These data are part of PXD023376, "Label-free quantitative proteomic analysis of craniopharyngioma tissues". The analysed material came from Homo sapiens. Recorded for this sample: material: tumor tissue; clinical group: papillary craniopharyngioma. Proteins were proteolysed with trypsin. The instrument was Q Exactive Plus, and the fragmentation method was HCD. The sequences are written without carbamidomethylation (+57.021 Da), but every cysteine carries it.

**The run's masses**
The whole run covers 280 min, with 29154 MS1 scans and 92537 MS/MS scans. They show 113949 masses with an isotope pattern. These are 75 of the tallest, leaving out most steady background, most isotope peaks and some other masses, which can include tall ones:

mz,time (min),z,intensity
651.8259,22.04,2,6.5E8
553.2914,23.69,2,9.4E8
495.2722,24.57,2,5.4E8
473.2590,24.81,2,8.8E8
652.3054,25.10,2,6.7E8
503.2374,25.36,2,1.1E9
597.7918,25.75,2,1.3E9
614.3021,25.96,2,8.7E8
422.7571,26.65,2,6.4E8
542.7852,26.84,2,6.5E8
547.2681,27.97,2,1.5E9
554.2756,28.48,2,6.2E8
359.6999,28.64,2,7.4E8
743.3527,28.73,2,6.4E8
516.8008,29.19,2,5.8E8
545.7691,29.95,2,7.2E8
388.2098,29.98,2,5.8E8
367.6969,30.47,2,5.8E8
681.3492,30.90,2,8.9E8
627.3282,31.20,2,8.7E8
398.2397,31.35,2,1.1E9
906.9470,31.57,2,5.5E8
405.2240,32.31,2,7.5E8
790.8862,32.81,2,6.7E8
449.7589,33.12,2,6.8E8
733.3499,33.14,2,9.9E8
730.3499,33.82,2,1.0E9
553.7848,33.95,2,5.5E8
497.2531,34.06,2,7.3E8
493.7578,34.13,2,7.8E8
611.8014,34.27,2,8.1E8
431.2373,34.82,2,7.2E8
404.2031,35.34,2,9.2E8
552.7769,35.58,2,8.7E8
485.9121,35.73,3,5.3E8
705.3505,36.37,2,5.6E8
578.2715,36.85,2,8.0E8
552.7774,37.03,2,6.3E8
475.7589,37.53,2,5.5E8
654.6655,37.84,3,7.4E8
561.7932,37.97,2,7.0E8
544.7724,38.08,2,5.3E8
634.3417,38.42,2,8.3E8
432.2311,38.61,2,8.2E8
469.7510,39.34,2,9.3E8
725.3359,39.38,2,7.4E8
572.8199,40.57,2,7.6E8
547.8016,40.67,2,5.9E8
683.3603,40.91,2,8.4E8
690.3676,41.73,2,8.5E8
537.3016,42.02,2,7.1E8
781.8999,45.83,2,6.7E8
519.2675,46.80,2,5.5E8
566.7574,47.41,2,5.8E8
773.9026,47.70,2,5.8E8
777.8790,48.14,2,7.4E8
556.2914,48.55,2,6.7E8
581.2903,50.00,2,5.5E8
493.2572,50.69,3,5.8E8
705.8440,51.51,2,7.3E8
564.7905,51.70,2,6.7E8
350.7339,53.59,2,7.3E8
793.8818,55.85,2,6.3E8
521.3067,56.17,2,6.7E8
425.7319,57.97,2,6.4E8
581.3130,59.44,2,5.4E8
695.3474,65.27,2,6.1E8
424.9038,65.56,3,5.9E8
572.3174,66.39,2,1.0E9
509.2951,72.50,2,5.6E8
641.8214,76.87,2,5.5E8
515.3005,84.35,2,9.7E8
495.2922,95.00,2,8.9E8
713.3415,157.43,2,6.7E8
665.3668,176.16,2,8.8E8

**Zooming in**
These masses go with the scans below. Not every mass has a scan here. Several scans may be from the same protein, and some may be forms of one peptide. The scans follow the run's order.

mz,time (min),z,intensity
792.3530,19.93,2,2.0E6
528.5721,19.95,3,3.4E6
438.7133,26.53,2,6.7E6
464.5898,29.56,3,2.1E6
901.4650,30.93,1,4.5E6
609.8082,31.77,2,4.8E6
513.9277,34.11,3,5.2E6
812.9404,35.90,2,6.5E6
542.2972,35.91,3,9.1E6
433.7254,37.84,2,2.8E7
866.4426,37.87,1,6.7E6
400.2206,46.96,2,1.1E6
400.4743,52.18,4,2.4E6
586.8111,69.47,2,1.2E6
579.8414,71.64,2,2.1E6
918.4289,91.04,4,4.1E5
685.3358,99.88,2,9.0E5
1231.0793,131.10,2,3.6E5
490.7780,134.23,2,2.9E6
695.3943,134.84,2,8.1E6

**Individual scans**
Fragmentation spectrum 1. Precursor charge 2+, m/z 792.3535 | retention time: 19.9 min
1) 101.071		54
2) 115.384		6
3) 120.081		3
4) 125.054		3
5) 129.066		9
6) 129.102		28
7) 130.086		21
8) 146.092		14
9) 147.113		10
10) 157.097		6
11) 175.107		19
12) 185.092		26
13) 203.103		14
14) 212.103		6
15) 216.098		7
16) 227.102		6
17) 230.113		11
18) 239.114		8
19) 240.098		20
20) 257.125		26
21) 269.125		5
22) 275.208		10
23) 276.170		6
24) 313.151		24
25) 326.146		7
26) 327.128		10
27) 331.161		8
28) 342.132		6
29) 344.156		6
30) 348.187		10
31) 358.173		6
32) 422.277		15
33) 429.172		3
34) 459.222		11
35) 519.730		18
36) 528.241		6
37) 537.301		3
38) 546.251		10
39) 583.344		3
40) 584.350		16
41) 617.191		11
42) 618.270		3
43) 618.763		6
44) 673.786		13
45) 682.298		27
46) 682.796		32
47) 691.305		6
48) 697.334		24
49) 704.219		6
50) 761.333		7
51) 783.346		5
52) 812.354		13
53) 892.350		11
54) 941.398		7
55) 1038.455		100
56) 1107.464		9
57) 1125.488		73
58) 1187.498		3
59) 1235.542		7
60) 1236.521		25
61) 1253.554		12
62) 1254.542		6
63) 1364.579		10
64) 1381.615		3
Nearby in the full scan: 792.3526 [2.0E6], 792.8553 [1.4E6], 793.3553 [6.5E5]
Assigned peaks: y(1) +K at 147.113; y(2) +K at 275.208; y(3) +F at 422.277; y(4) +D at 537.301; y(5) +C at 697.334; y(6) +D at 812.354; y(7) +E at 941.398; y(8) +P at 1038.455; y(8) 2+ at 519.730; y(9) +S at 1125.488; y(10) +Q at 1253.554; y(11) +Q at 1381.615; y(11) 2+ at 691.305; b(2) +TT at 203.103; b(3) +Q at 331.161; b(4) +Q at 459.222; b(5) +S at 546.251; y(1)-H2O at 129.102; y(1)-NH3 at 130.086; y(9)-H2O at 1107.464; y(10)-H2O at 1235.542; y(10)-NH3 at 1236.521; y(10)-H2O 2+ at 618.270; y(10)-NH3 2+ at 618.763; y(11)-NH3 at 1364.579; y(11)-H2O 2+ at 682.298; y(11)-NH3 2+ at 682.796; b(2)-H2O at 185.092; b(3)-H2O at 313.151; b(5)-H2O at 528.241; a(2) at 175.107; precursor-H2O 2+ at 783.346; TQ-H2O internal at 212.103; QS internal at 216.098; PE internal at 227.102; TQ internal at 230.113; QQ internal at 257.125; FK internal at 276.170; QQS-H2O internal at 326.146; PED internal at 342.132; QQS internal at 344.156; TQQ internal at 358.173; PEDCD internal at 617.191; imm Q at 101.071; imm F at 120.081
Candidates: {"TTQQSPEDCDFKK": 0.99}

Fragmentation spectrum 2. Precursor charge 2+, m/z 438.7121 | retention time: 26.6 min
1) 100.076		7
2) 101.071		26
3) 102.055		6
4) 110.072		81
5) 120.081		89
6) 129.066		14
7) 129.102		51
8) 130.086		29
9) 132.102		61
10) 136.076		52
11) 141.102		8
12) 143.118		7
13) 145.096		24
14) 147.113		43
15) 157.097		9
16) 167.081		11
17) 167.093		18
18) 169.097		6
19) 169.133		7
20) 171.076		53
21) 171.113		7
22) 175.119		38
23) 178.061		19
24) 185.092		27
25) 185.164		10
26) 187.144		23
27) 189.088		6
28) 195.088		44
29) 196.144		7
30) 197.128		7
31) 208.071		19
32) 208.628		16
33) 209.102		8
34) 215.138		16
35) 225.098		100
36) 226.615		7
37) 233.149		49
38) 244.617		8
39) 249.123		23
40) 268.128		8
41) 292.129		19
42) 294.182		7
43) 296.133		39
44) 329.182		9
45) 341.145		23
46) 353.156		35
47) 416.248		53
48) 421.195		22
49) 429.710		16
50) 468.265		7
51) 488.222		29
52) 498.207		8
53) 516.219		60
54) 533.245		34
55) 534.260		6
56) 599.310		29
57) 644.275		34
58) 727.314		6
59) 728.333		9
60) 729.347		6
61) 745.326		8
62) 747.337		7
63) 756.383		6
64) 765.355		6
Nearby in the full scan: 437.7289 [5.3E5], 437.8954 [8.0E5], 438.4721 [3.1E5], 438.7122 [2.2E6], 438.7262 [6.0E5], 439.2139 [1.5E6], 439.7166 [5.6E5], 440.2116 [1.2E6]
Assigned peaks: y(1) +I at 132.102; y(2) +T at 233.149; b(2) +SH at 225.098; b(3) +A at 296.133; b(4) +G at 353.156; b(5) +Y at 516.219; b(6) +Q at 644.275; b(7) +T at 745.326; y(2)-H2O at 215.138; b(5)-H2O at 498.207; b(7)-H2O at 727.314; a(5) at 488.222; precursor-H2O 2+ at 429.710; AGY internal at 292.129; imm Q at 101.071; imm H at 110.072; imm Y at 136.076
Candidates: {"SHAGYQTI": 0.99}

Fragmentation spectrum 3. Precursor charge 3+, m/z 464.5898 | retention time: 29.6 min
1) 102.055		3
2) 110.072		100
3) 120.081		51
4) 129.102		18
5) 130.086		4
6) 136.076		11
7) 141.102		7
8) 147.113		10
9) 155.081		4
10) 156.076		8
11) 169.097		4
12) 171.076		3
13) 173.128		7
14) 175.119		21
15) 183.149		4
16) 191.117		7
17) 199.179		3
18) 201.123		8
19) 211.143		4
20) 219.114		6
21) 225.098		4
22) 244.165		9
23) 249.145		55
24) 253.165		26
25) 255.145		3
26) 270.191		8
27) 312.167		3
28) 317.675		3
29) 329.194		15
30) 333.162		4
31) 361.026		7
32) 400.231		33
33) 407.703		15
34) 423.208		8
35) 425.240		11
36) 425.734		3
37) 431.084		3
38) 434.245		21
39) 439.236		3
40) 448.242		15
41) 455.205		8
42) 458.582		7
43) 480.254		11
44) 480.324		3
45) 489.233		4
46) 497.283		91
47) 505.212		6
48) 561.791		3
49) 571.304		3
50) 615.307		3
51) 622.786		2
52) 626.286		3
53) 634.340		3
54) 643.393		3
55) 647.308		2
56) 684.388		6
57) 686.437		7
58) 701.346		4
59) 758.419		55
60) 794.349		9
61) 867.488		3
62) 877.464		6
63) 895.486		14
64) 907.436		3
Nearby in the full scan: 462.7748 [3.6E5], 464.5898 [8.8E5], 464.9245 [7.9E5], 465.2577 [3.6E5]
Assigned peaks: y(1) +R at 175.119; y(3) +GP at 329.194; y(4) +A at 400.231; y(5) +P at 497.283; y(5) 2+ at 249.145; y(6) +H at 634.340; y(6) 2+ at 317.675; y(10) 2+ at 561.791; b(2) +LR at 270.191; b(4) +PL at 480.324; b(5) +Y at 643.393; b(6) +N(+0.98) at 758.419; b(7) +H at 895.486; b(7) 2+ at 448.242; y(2)-NH3 at 255.145; y(3)-NH3 at 312.167; y(5)-NH3 at 480.254; b(2)-NH3 at 253.165; b(7)-H2O at 877.464; b(7)-H2O 2+ at 439.236; a(7) at 867.488; precursor-H2O 3+ at 458.582; PA-CO internal at 141.102; GP internal at 155.081; PA internal at 169.097; PL-CO internal at 183.149; PL internal at 211.143; PLYN(+0.98) internal at 489.233; imm H at 110.072; imm Y at 136.076
Candidates: {"LRPLYN(+0.98)HPAGPR": 0.99}

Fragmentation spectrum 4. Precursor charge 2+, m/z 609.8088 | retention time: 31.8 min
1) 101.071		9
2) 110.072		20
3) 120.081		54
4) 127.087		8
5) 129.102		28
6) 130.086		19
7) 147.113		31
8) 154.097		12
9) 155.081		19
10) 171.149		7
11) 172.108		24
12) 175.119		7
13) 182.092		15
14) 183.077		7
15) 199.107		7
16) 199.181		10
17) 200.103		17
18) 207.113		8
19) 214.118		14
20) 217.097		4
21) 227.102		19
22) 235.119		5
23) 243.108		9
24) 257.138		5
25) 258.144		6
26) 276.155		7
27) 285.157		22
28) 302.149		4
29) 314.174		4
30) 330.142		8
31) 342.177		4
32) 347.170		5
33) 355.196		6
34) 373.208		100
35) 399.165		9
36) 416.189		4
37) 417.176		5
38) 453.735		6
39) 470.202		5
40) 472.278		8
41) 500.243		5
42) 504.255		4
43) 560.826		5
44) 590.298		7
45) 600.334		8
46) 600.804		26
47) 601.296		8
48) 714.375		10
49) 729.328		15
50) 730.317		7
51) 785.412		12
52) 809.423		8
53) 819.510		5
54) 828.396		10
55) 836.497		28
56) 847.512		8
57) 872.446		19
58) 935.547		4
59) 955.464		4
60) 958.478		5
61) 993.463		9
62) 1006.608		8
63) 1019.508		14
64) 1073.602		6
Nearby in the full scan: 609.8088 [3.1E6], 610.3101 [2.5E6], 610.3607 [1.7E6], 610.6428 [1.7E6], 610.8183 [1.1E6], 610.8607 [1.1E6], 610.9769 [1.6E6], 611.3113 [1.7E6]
Assigned peaks: y(1) +K at 147.113; y(2) +E at 276.155; y(3) +P at 373.208; y(4) +V at 472.278; y(5) +Q at 600.334; y(6) +N at 714.375; y(7) +A at 785.412; y(8) +S at 872.446; y(9) +F at 1019.508; b(2) +QA at 200.103; b(3) +F at 347.170; y(1)-H2O at 129.102; y(1)-NH3 at 130.086; y(2)-H2O at 258.144; y(3)-H2O at 355.196; b(2)-H2O at 182.092; b(2)-NH3 at 183.077; b(3)-NH3 at 330.142; b(4)-H2O at 416.189; b(4)-NH3 at 417.176; b(7)-H2O at 729.328; b(7)-NH3 at 730.317; b(8)-H2O at 828.396; a(1) at 101.071; a(2) at 172.108; precursor-H2O 2+ at 600.804; precursor-NH3 2+ at 601.296; PE-CO internal at 199.107; PE internal at 227.102; NQ internal at 243.108; NQV internal at 342.177; imm F at 120.081
Candidates: {"QAFSANQVPEK": 0.99}
Likely also present: VNAVPRPIPEK [z=2] - b(2) at 214.118; b(3) at 285.157; y(7) at 836.497; b(8) at 847.512; y(9) at 1006.608; b(10) at 1073.602

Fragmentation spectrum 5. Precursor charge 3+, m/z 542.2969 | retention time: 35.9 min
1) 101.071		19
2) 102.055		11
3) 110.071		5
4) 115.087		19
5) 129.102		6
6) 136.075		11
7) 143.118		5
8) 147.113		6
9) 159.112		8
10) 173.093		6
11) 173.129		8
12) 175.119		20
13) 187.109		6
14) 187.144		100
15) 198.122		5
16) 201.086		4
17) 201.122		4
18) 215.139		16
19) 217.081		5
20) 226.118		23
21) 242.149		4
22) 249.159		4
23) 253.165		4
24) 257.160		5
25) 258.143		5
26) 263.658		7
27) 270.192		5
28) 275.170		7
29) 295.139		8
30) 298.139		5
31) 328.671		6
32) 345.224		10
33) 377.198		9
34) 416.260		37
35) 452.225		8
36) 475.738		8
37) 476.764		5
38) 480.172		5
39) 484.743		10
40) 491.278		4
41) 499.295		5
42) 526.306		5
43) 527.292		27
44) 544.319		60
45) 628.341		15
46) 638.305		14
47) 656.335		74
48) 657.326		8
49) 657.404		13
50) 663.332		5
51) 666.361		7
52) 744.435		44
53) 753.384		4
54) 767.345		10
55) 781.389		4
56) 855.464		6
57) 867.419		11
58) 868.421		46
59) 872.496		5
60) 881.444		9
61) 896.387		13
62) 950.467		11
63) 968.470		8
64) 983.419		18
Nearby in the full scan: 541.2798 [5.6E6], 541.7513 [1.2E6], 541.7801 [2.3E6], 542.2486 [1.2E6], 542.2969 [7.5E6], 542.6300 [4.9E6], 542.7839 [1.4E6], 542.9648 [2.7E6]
Assigned peaks: y(1) +R at 175.119; y(3) +AV at 345.224; y(4) +A at 416.260; y(5) +Q at 544.319; y(6) +L at 657.404; y(7) +S at 744.435; y(8) +Q at 872.496; b(2) +LR at 270.192; b(4) +QE at 527.292; b(5) +E at 656.335; b(5) 2+ at 328.671; b(6) +P at 753.384; b(6) 2+ at 377.198; b(7) +Q at 881.444; b(8) +S at 968.470; b(8) 2+ at 484.743; y(2)-NH3 at 257.160; y(8)-NH3 at 855.464; y(9)-NH3 2+ at 476.764; b(2)-NH3 at 253.165; b(8)-H2O at 950.467; b(8)-H2O 2+ at 475.738; a(4) at 499.295; a(5) at 628.341; SL-CO internal at 173.129; PQ-CO internal at 198.122; SL internal at 201.122; PQ internal at 226.118; LQ internal at 242.149; imm Q at 101.071; imm E at 102.055
Candidates: {"LRQEEPQSLQAAVR": 0.99}
Likely also present: VSEEWYNR [z=2] - b(2) at 187.109; y(3) at 452.225; y(4) at 638.305; y(5) at 767.345; y(6) at 896.387; y(7) at 983.419

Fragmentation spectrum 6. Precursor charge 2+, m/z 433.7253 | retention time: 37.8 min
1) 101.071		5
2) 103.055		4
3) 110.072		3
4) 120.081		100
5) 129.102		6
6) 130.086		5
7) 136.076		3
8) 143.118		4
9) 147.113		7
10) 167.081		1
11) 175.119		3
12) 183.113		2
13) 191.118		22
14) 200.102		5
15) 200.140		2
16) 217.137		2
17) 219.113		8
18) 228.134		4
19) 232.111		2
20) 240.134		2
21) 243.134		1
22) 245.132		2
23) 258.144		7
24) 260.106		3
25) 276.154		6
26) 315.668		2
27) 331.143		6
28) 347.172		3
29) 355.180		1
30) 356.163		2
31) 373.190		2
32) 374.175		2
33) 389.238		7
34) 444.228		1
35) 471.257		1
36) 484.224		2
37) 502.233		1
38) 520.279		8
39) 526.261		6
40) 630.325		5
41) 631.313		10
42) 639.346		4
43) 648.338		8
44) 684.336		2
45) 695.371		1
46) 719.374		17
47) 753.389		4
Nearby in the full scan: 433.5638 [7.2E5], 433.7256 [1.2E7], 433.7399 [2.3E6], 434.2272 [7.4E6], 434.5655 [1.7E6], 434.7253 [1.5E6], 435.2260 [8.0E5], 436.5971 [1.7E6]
Assigned peaks: y(1) +K at 147.113; y(2) +E at 276.154; y(3) +L at 389.238; y(4) +M at 520.279; y(5) +Q at 648.338; y(6) +A at 719.374; b(2) +FA at 219.113; b(3) +Q at 347.172; y(1)-H2O at 129.102; y(1)-NH3 at 130.086; y(2)-H2O at 258.144; y(5)-H2O at 630.325; y(5)-NH3 at 631.313; y(5)-H2O 2+ at 315.668; a(2) at 191.118; AQ internal at 200.102; ML-CO internal at 217.137; QM-CO internal at 232.111; LE internal at 243.134; ML internal at 245.132; QM internal at 260.106; AQM internal at 331.143; MLE-H2O internal at 356.163; QML internal at 373.190; MLE internal at 374.175; AQML internal at 444.228; QMLE internal at 502.233; imm Q at 101.071; imm F at 120.081
Candidates: {"FAQMLEK": 0.99}

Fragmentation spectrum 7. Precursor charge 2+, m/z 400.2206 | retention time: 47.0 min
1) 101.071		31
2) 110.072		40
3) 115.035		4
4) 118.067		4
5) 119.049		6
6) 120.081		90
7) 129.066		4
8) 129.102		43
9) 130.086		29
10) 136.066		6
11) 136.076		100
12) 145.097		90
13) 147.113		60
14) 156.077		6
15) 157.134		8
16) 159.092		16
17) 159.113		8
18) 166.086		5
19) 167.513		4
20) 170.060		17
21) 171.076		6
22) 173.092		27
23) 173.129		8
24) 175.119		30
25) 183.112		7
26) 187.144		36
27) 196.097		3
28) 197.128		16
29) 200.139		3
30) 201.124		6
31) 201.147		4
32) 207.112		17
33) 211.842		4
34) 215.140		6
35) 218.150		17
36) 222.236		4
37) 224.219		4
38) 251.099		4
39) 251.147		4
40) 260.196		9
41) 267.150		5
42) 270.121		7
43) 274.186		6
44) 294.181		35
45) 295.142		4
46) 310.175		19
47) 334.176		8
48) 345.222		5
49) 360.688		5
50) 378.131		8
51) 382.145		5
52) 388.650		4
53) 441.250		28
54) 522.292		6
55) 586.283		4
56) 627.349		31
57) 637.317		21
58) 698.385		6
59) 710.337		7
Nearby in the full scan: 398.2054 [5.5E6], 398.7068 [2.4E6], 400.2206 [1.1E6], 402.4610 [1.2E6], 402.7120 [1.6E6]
Assigned peaks: y(1) +K at 147.113; y(2) +F at 294.181; y(3) +F at 441.250; y(5) +SV at 627.349; y(6) +A at 698.385; b(2) +TA at 173.092; y(1)-H2O at 129.102; y(1)-NH3 at 130.086; a(2) at 145.097; SVF internal at 334.176; imm F at 120.081
Candidates: {"TASVFFK": 0.98}

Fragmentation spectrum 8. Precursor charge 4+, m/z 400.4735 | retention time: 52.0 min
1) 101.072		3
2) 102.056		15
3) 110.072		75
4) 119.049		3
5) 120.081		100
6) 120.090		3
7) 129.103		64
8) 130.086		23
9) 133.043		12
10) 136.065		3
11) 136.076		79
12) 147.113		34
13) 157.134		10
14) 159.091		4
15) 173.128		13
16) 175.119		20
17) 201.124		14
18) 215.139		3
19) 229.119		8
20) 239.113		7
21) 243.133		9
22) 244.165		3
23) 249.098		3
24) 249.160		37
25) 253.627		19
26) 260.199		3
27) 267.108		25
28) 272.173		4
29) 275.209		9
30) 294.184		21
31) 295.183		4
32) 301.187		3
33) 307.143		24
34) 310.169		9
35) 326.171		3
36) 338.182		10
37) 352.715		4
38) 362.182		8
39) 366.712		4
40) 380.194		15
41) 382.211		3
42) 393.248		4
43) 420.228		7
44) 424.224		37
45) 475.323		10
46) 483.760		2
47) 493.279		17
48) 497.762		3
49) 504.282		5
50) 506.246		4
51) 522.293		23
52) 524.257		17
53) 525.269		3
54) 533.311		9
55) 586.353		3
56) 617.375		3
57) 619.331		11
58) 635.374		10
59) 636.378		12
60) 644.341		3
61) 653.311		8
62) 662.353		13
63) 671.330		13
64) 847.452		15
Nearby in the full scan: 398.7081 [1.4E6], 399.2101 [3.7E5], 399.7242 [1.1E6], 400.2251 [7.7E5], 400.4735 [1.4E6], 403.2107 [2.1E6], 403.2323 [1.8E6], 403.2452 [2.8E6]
Assigned peaks: y(1) +K at 147.113; y(2) +K at 275.209; y(4) +SL at 475.323; b(4) at 506.246; b(4) 2+ at 253.627; b(5) +L at 619.331; b(5) 2+ at 310.169; b(6) 2+ +L at 366.712; b(7) 2+ +D at 424.224; b(8) 2+ +F at 497.762; y(1)-H2O at 129.103; y(1)-NH3 at 130.086; y(5)-H2O at 586.353; y(11)-NH3 2+ at 644.341; PDL internal at 326.171; imm E at 102.056; imm H at 110.072; imm F at 120.081
Candidates: {"HRPDLLDFESLKK at M+1": 0.90}

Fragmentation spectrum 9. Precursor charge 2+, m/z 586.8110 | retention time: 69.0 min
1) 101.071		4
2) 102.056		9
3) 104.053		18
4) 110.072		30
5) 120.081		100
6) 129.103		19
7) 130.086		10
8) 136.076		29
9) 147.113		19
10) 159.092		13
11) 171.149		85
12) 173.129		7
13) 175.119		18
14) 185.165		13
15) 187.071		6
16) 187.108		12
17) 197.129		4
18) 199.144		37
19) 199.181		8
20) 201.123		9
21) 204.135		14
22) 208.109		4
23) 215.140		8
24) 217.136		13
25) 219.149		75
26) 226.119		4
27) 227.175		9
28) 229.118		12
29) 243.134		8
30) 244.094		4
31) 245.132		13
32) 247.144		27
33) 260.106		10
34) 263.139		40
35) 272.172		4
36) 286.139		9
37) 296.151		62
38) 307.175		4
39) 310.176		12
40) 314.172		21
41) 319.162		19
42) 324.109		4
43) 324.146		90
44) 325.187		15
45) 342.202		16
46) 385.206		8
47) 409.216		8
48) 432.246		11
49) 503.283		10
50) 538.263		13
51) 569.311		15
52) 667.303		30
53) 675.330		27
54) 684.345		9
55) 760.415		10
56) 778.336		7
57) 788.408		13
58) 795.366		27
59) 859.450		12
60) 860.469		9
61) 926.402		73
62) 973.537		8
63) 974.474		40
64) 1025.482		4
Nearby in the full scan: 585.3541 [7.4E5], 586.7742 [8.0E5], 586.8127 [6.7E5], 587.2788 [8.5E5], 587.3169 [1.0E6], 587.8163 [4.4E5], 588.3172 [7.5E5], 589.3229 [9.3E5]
Assigned peaks: y(1) +K at 147.113; y(2) +G at 204.135; y(3) +D at 319.162; y(4) +I at 432.246; y(5) +A at 503.283; y(7) +GN(+0.98) at 675.330; y(8) +L at 788.408; y(9) +A at 859.450; y(10) +D at 974.474; b(2) +VV at 199.144; b(3) +D at 314.172; b(4) +A at 385.206; y(1)-H2O at 129.103; y(1)-NH3 at 130.086; y(2)-NH3 at 187.108; a(2) at 171.149; GN(+0.98)A internal at 244.094; VDA internal at 286.139
Candidates: {"VVDALGN(+0.98)AIDGK": 0.98}

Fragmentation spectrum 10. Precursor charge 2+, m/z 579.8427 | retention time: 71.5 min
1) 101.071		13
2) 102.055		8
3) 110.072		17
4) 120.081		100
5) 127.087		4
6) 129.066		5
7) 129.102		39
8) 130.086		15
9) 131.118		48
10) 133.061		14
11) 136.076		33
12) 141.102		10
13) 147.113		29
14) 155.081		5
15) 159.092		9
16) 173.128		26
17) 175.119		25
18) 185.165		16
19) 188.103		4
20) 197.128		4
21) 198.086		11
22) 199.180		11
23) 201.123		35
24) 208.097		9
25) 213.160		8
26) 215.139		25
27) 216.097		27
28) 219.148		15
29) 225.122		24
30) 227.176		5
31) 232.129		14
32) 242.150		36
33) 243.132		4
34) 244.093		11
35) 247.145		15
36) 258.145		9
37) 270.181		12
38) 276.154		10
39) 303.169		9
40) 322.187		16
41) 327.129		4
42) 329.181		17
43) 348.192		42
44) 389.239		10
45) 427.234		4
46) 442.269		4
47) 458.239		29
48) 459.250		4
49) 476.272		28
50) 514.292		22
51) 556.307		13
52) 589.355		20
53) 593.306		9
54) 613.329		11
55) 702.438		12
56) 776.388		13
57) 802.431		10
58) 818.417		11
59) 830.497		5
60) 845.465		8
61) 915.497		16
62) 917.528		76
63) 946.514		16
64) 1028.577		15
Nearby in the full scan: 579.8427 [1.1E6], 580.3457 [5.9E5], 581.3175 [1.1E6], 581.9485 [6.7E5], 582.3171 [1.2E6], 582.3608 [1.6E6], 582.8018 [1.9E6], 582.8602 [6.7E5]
Assigned peaks: y(1) +K at 147.113; y(2) +E at 276.154; y(3) +L at 389.239; y(4) +S at 476.272; y(5) +L at 589.355; y(6) +L at 702.438; y(7) +Q at 830.497; y(8) +S at 917.528; b(2) +LQ at 242.150; b(3) +S at 329.181; y(1)-H2O at 129.102; y(1)-NH3 at 130.086; y(2)-H2O at 258.145; y(9)-H2O 2+ at 514.292; b(2)-NH3 at 225.122; SQLL internal at 442.269; imm Q at 101.071; imm E at 102.055
Candidates: {"LQSQLLSLEK": 0.70, "LQSQLLSIEK": 0.30}
Mass alone cannot separate the I and L versions.

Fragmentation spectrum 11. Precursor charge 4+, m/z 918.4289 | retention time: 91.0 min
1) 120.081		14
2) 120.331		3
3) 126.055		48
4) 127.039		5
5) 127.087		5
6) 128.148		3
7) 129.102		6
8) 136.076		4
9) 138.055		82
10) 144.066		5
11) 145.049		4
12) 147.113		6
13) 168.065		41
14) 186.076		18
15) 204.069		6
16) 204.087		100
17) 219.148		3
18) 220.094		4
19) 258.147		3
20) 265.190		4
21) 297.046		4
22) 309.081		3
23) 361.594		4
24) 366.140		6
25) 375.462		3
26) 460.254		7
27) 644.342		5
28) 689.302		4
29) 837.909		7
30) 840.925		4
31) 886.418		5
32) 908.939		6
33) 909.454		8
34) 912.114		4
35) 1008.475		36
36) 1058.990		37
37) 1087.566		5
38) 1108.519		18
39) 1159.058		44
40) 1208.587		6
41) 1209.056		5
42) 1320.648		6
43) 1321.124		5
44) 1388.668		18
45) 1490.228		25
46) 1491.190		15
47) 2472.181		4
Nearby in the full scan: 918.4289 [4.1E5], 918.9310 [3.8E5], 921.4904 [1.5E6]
Assigned peaks: none
Candidates: unknown

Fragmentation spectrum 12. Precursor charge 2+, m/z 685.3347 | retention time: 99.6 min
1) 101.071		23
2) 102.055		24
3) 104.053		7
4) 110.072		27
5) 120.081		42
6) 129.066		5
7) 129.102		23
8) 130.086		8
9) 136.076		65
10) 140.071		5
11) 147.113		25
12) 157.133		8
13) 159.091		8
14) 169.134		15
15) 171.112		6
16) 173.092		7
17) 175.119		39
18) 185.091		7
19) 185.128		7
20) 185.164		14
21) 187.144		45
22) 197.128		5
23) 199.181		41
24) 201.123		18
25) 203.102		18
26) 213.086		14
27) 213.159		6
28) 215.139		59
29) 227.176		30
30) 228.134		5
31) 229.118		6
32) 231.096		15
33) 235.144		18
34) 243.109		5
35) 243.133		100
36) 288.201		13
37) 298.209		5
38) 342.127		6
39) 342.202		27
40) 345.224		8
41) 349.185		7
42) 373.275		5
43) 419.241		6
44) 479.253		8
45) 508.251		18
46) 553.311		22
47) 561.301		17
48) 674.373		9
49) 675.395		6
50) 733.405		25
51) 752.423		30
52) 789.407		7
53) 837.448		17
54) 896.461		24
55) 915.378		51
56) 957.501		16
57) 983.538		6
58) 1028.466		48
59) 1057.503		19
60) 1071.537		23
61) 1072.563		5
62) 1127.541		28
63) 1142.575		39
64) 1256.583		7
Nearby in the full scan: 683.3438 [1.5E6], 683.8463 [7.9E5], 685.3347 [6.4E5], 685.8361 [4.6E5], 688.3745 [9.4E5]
Assigned peaks: y(1) +R at 175.119; y(4) +EGF at 508.251; y(7) +YED at 915.378; y(8) +L at 1028.466; y(9) +V at 1127.541; y(10) +E at 1256.583; b(2) +IE at 243.133; b(3) +V at 342.202; a(2) at 215.139; imm E at 102.055; imm F at 120.081; imm Y at 136.076
Candidates: {"IEVLYEDEGFR": 0.99}

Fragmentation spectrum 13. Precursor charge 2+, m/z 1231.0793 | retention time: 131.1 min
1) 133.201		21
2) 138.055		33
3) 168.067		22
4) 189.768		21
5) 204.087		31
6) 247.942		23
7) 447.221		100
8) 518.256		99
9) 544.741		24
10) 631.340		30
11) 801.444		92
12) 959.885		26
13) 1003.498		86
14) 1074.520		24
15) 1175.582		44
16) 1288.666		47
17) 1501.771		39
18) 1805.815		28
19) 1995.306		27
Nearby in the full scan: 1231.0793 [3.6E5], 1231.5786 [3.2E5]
Assigned peaks: y(14) at 1805.815; b(11) at 1288.666
Candidates: {"ELLEAVDARYQRDYEEM(+15.99)ASR at M+1": 0.50, "anything else": 0.50}

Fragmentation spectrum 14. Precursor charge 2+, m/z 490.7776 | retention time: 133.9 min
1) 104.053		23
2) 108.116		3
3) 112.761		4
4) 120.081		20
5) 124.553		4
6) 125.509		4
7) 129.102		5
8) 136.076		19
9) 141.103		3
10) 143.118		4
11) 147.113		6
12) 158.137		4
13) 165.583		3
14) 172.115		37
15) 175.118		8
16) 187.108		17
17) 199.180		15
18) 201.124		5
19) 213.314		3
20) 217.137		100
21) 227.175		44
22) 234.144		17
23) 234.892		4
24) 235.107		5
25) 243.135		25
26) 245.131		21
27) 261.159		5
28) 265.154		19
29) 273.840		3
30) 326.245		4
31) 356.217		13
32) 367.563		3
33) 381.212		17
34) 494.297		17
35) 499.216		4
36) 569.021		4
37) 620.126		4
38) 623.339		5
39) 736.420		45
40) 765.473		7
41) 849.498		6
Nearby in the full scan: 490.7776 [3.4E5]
Assigned peaks: y(1) +K at 147.113; y(2) +S at 234.144; y(3) +F at 381.212; y(4) +L at 494.297; y(5) +E at 623.339; y(6) +L at 736.420; y(7) +I at 849.498; b(2) +MI at 245.131; y(1)-H2O at 129.102; a(2) at 217.137; IL-CO internal at 199.180; IL internal at 227.175; FS internal at 235.107; LE internal at 243.135; LF internal at 261.159; ILE internal at 356.217; imm M at 104.053; imm F at 120.081
Candidates: {"MILELFSK": 0.99}

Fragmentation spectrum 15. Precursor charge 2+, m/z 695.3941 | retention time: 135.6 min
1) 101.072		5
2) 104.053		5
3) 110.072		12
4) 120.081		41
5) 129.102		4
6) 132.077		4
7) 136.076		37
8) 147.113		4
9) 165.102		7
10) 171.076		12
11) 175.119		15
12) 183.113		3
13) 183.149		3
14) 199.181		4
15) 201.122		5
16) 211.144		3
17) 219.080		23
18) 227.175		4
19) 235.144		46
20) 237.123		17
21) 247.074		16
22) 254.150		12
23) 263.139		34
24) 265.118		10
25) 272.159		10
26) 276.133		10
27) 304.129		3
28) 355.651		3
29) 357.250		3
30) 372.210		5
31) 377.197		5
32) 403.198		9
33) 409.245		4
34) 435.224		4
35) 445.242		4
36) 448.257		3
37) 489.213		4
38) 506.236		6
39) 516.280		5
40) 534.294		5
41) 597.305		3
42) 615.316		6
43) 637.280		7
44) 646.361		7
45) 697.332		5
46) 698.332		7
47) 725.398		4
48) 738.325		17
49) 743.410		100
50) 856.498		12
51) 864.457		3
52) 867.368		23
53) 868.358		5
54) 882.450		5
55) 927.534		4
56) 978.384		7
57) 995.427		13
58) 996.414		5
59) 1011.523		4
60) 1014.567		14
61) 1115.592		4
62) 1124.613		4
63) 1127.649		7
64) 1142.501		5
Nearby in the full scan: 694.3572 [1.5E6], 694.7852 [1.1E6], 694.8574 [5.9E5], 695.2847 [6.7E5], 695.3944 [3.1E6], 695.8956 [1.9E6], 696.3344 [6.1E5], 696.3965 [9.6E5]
Assigned peaks: y(1) +K at 147.113; y(4) +LGM at 448.257; y(6) +PT at 646.361; y(7) +P at 743.410; y(7) 2+ at 372.210; y(8) +I at 856.498; y(9) +A at 927.534; y(10) +S at 1014.567; y(11) +I at 1127.649; b(2) +YV at 263.139; b(5) +ISA at 534.294; y(1)-H2O at 129.102; y(7)-H2O at 725.398; b(4)-H2O at 445.242; b(5)-H2O at 516.280; a(2) at 235.144; IS-H2O internal at 183.113; IP-CO internal at 183.149; IS internal at 201.122; IP internal at 211.144; ISA-H2O internal at 254.150; ISA internal at 272.159; IPPT internal at 409.245; PPTLGM internal at 597.305; imm M at 104.053; imm Y at 136.076
Candidates: {"YVISAIPPTLGMK": 0.99}

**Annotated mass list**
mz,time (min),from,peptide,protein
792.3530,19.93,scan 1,TTQQSPEDCDFKK,CAMP
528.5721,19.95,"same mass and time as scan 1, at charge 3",TTQQSPEDCDFKK,CAMP
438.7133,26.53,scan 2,SHAGYQTI,LAMP1
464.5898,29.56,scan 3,LRPLYN(+0.98)HPAGPR,MPC2
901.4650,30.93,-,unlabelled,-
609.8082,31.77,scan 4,QAFSANQVPEK,RETSAT
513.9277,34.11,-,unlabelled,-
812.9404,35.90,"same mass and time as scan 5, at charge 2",LRQEEPQSLQAAVR,PML
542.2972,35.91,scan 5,LRQEEPQSLQAAVR,PML
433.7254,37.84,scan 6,FAQMLEK,IDH2
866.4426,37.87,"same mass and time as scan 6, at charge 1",FAQMLEK,IDH2
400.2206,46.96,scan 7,TASVFFK,SLC30A9
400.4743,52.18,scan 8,HRPDLLDFESLKK at M+1,SPTBN2
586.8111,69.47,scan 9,VVDALGN(+0.98)AIDGK,ATP5F1A
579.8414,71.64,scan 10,LQSQLLSLEK (I or L uncertain),DNM2 (or a close relative)
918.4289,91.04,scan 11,unlabelled,-
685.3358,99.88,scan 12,IEVLYEDEGFR,PSMD1
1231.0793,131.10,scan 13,ELLEAVDARYQRDYEEM(+15.99)ASR at M+1 (only a guess),"PML, if the peptide is right"
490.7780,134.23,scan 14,MILELFSK,GSTO1
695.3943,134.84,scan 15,YVISAIPPTLGMK,MAOB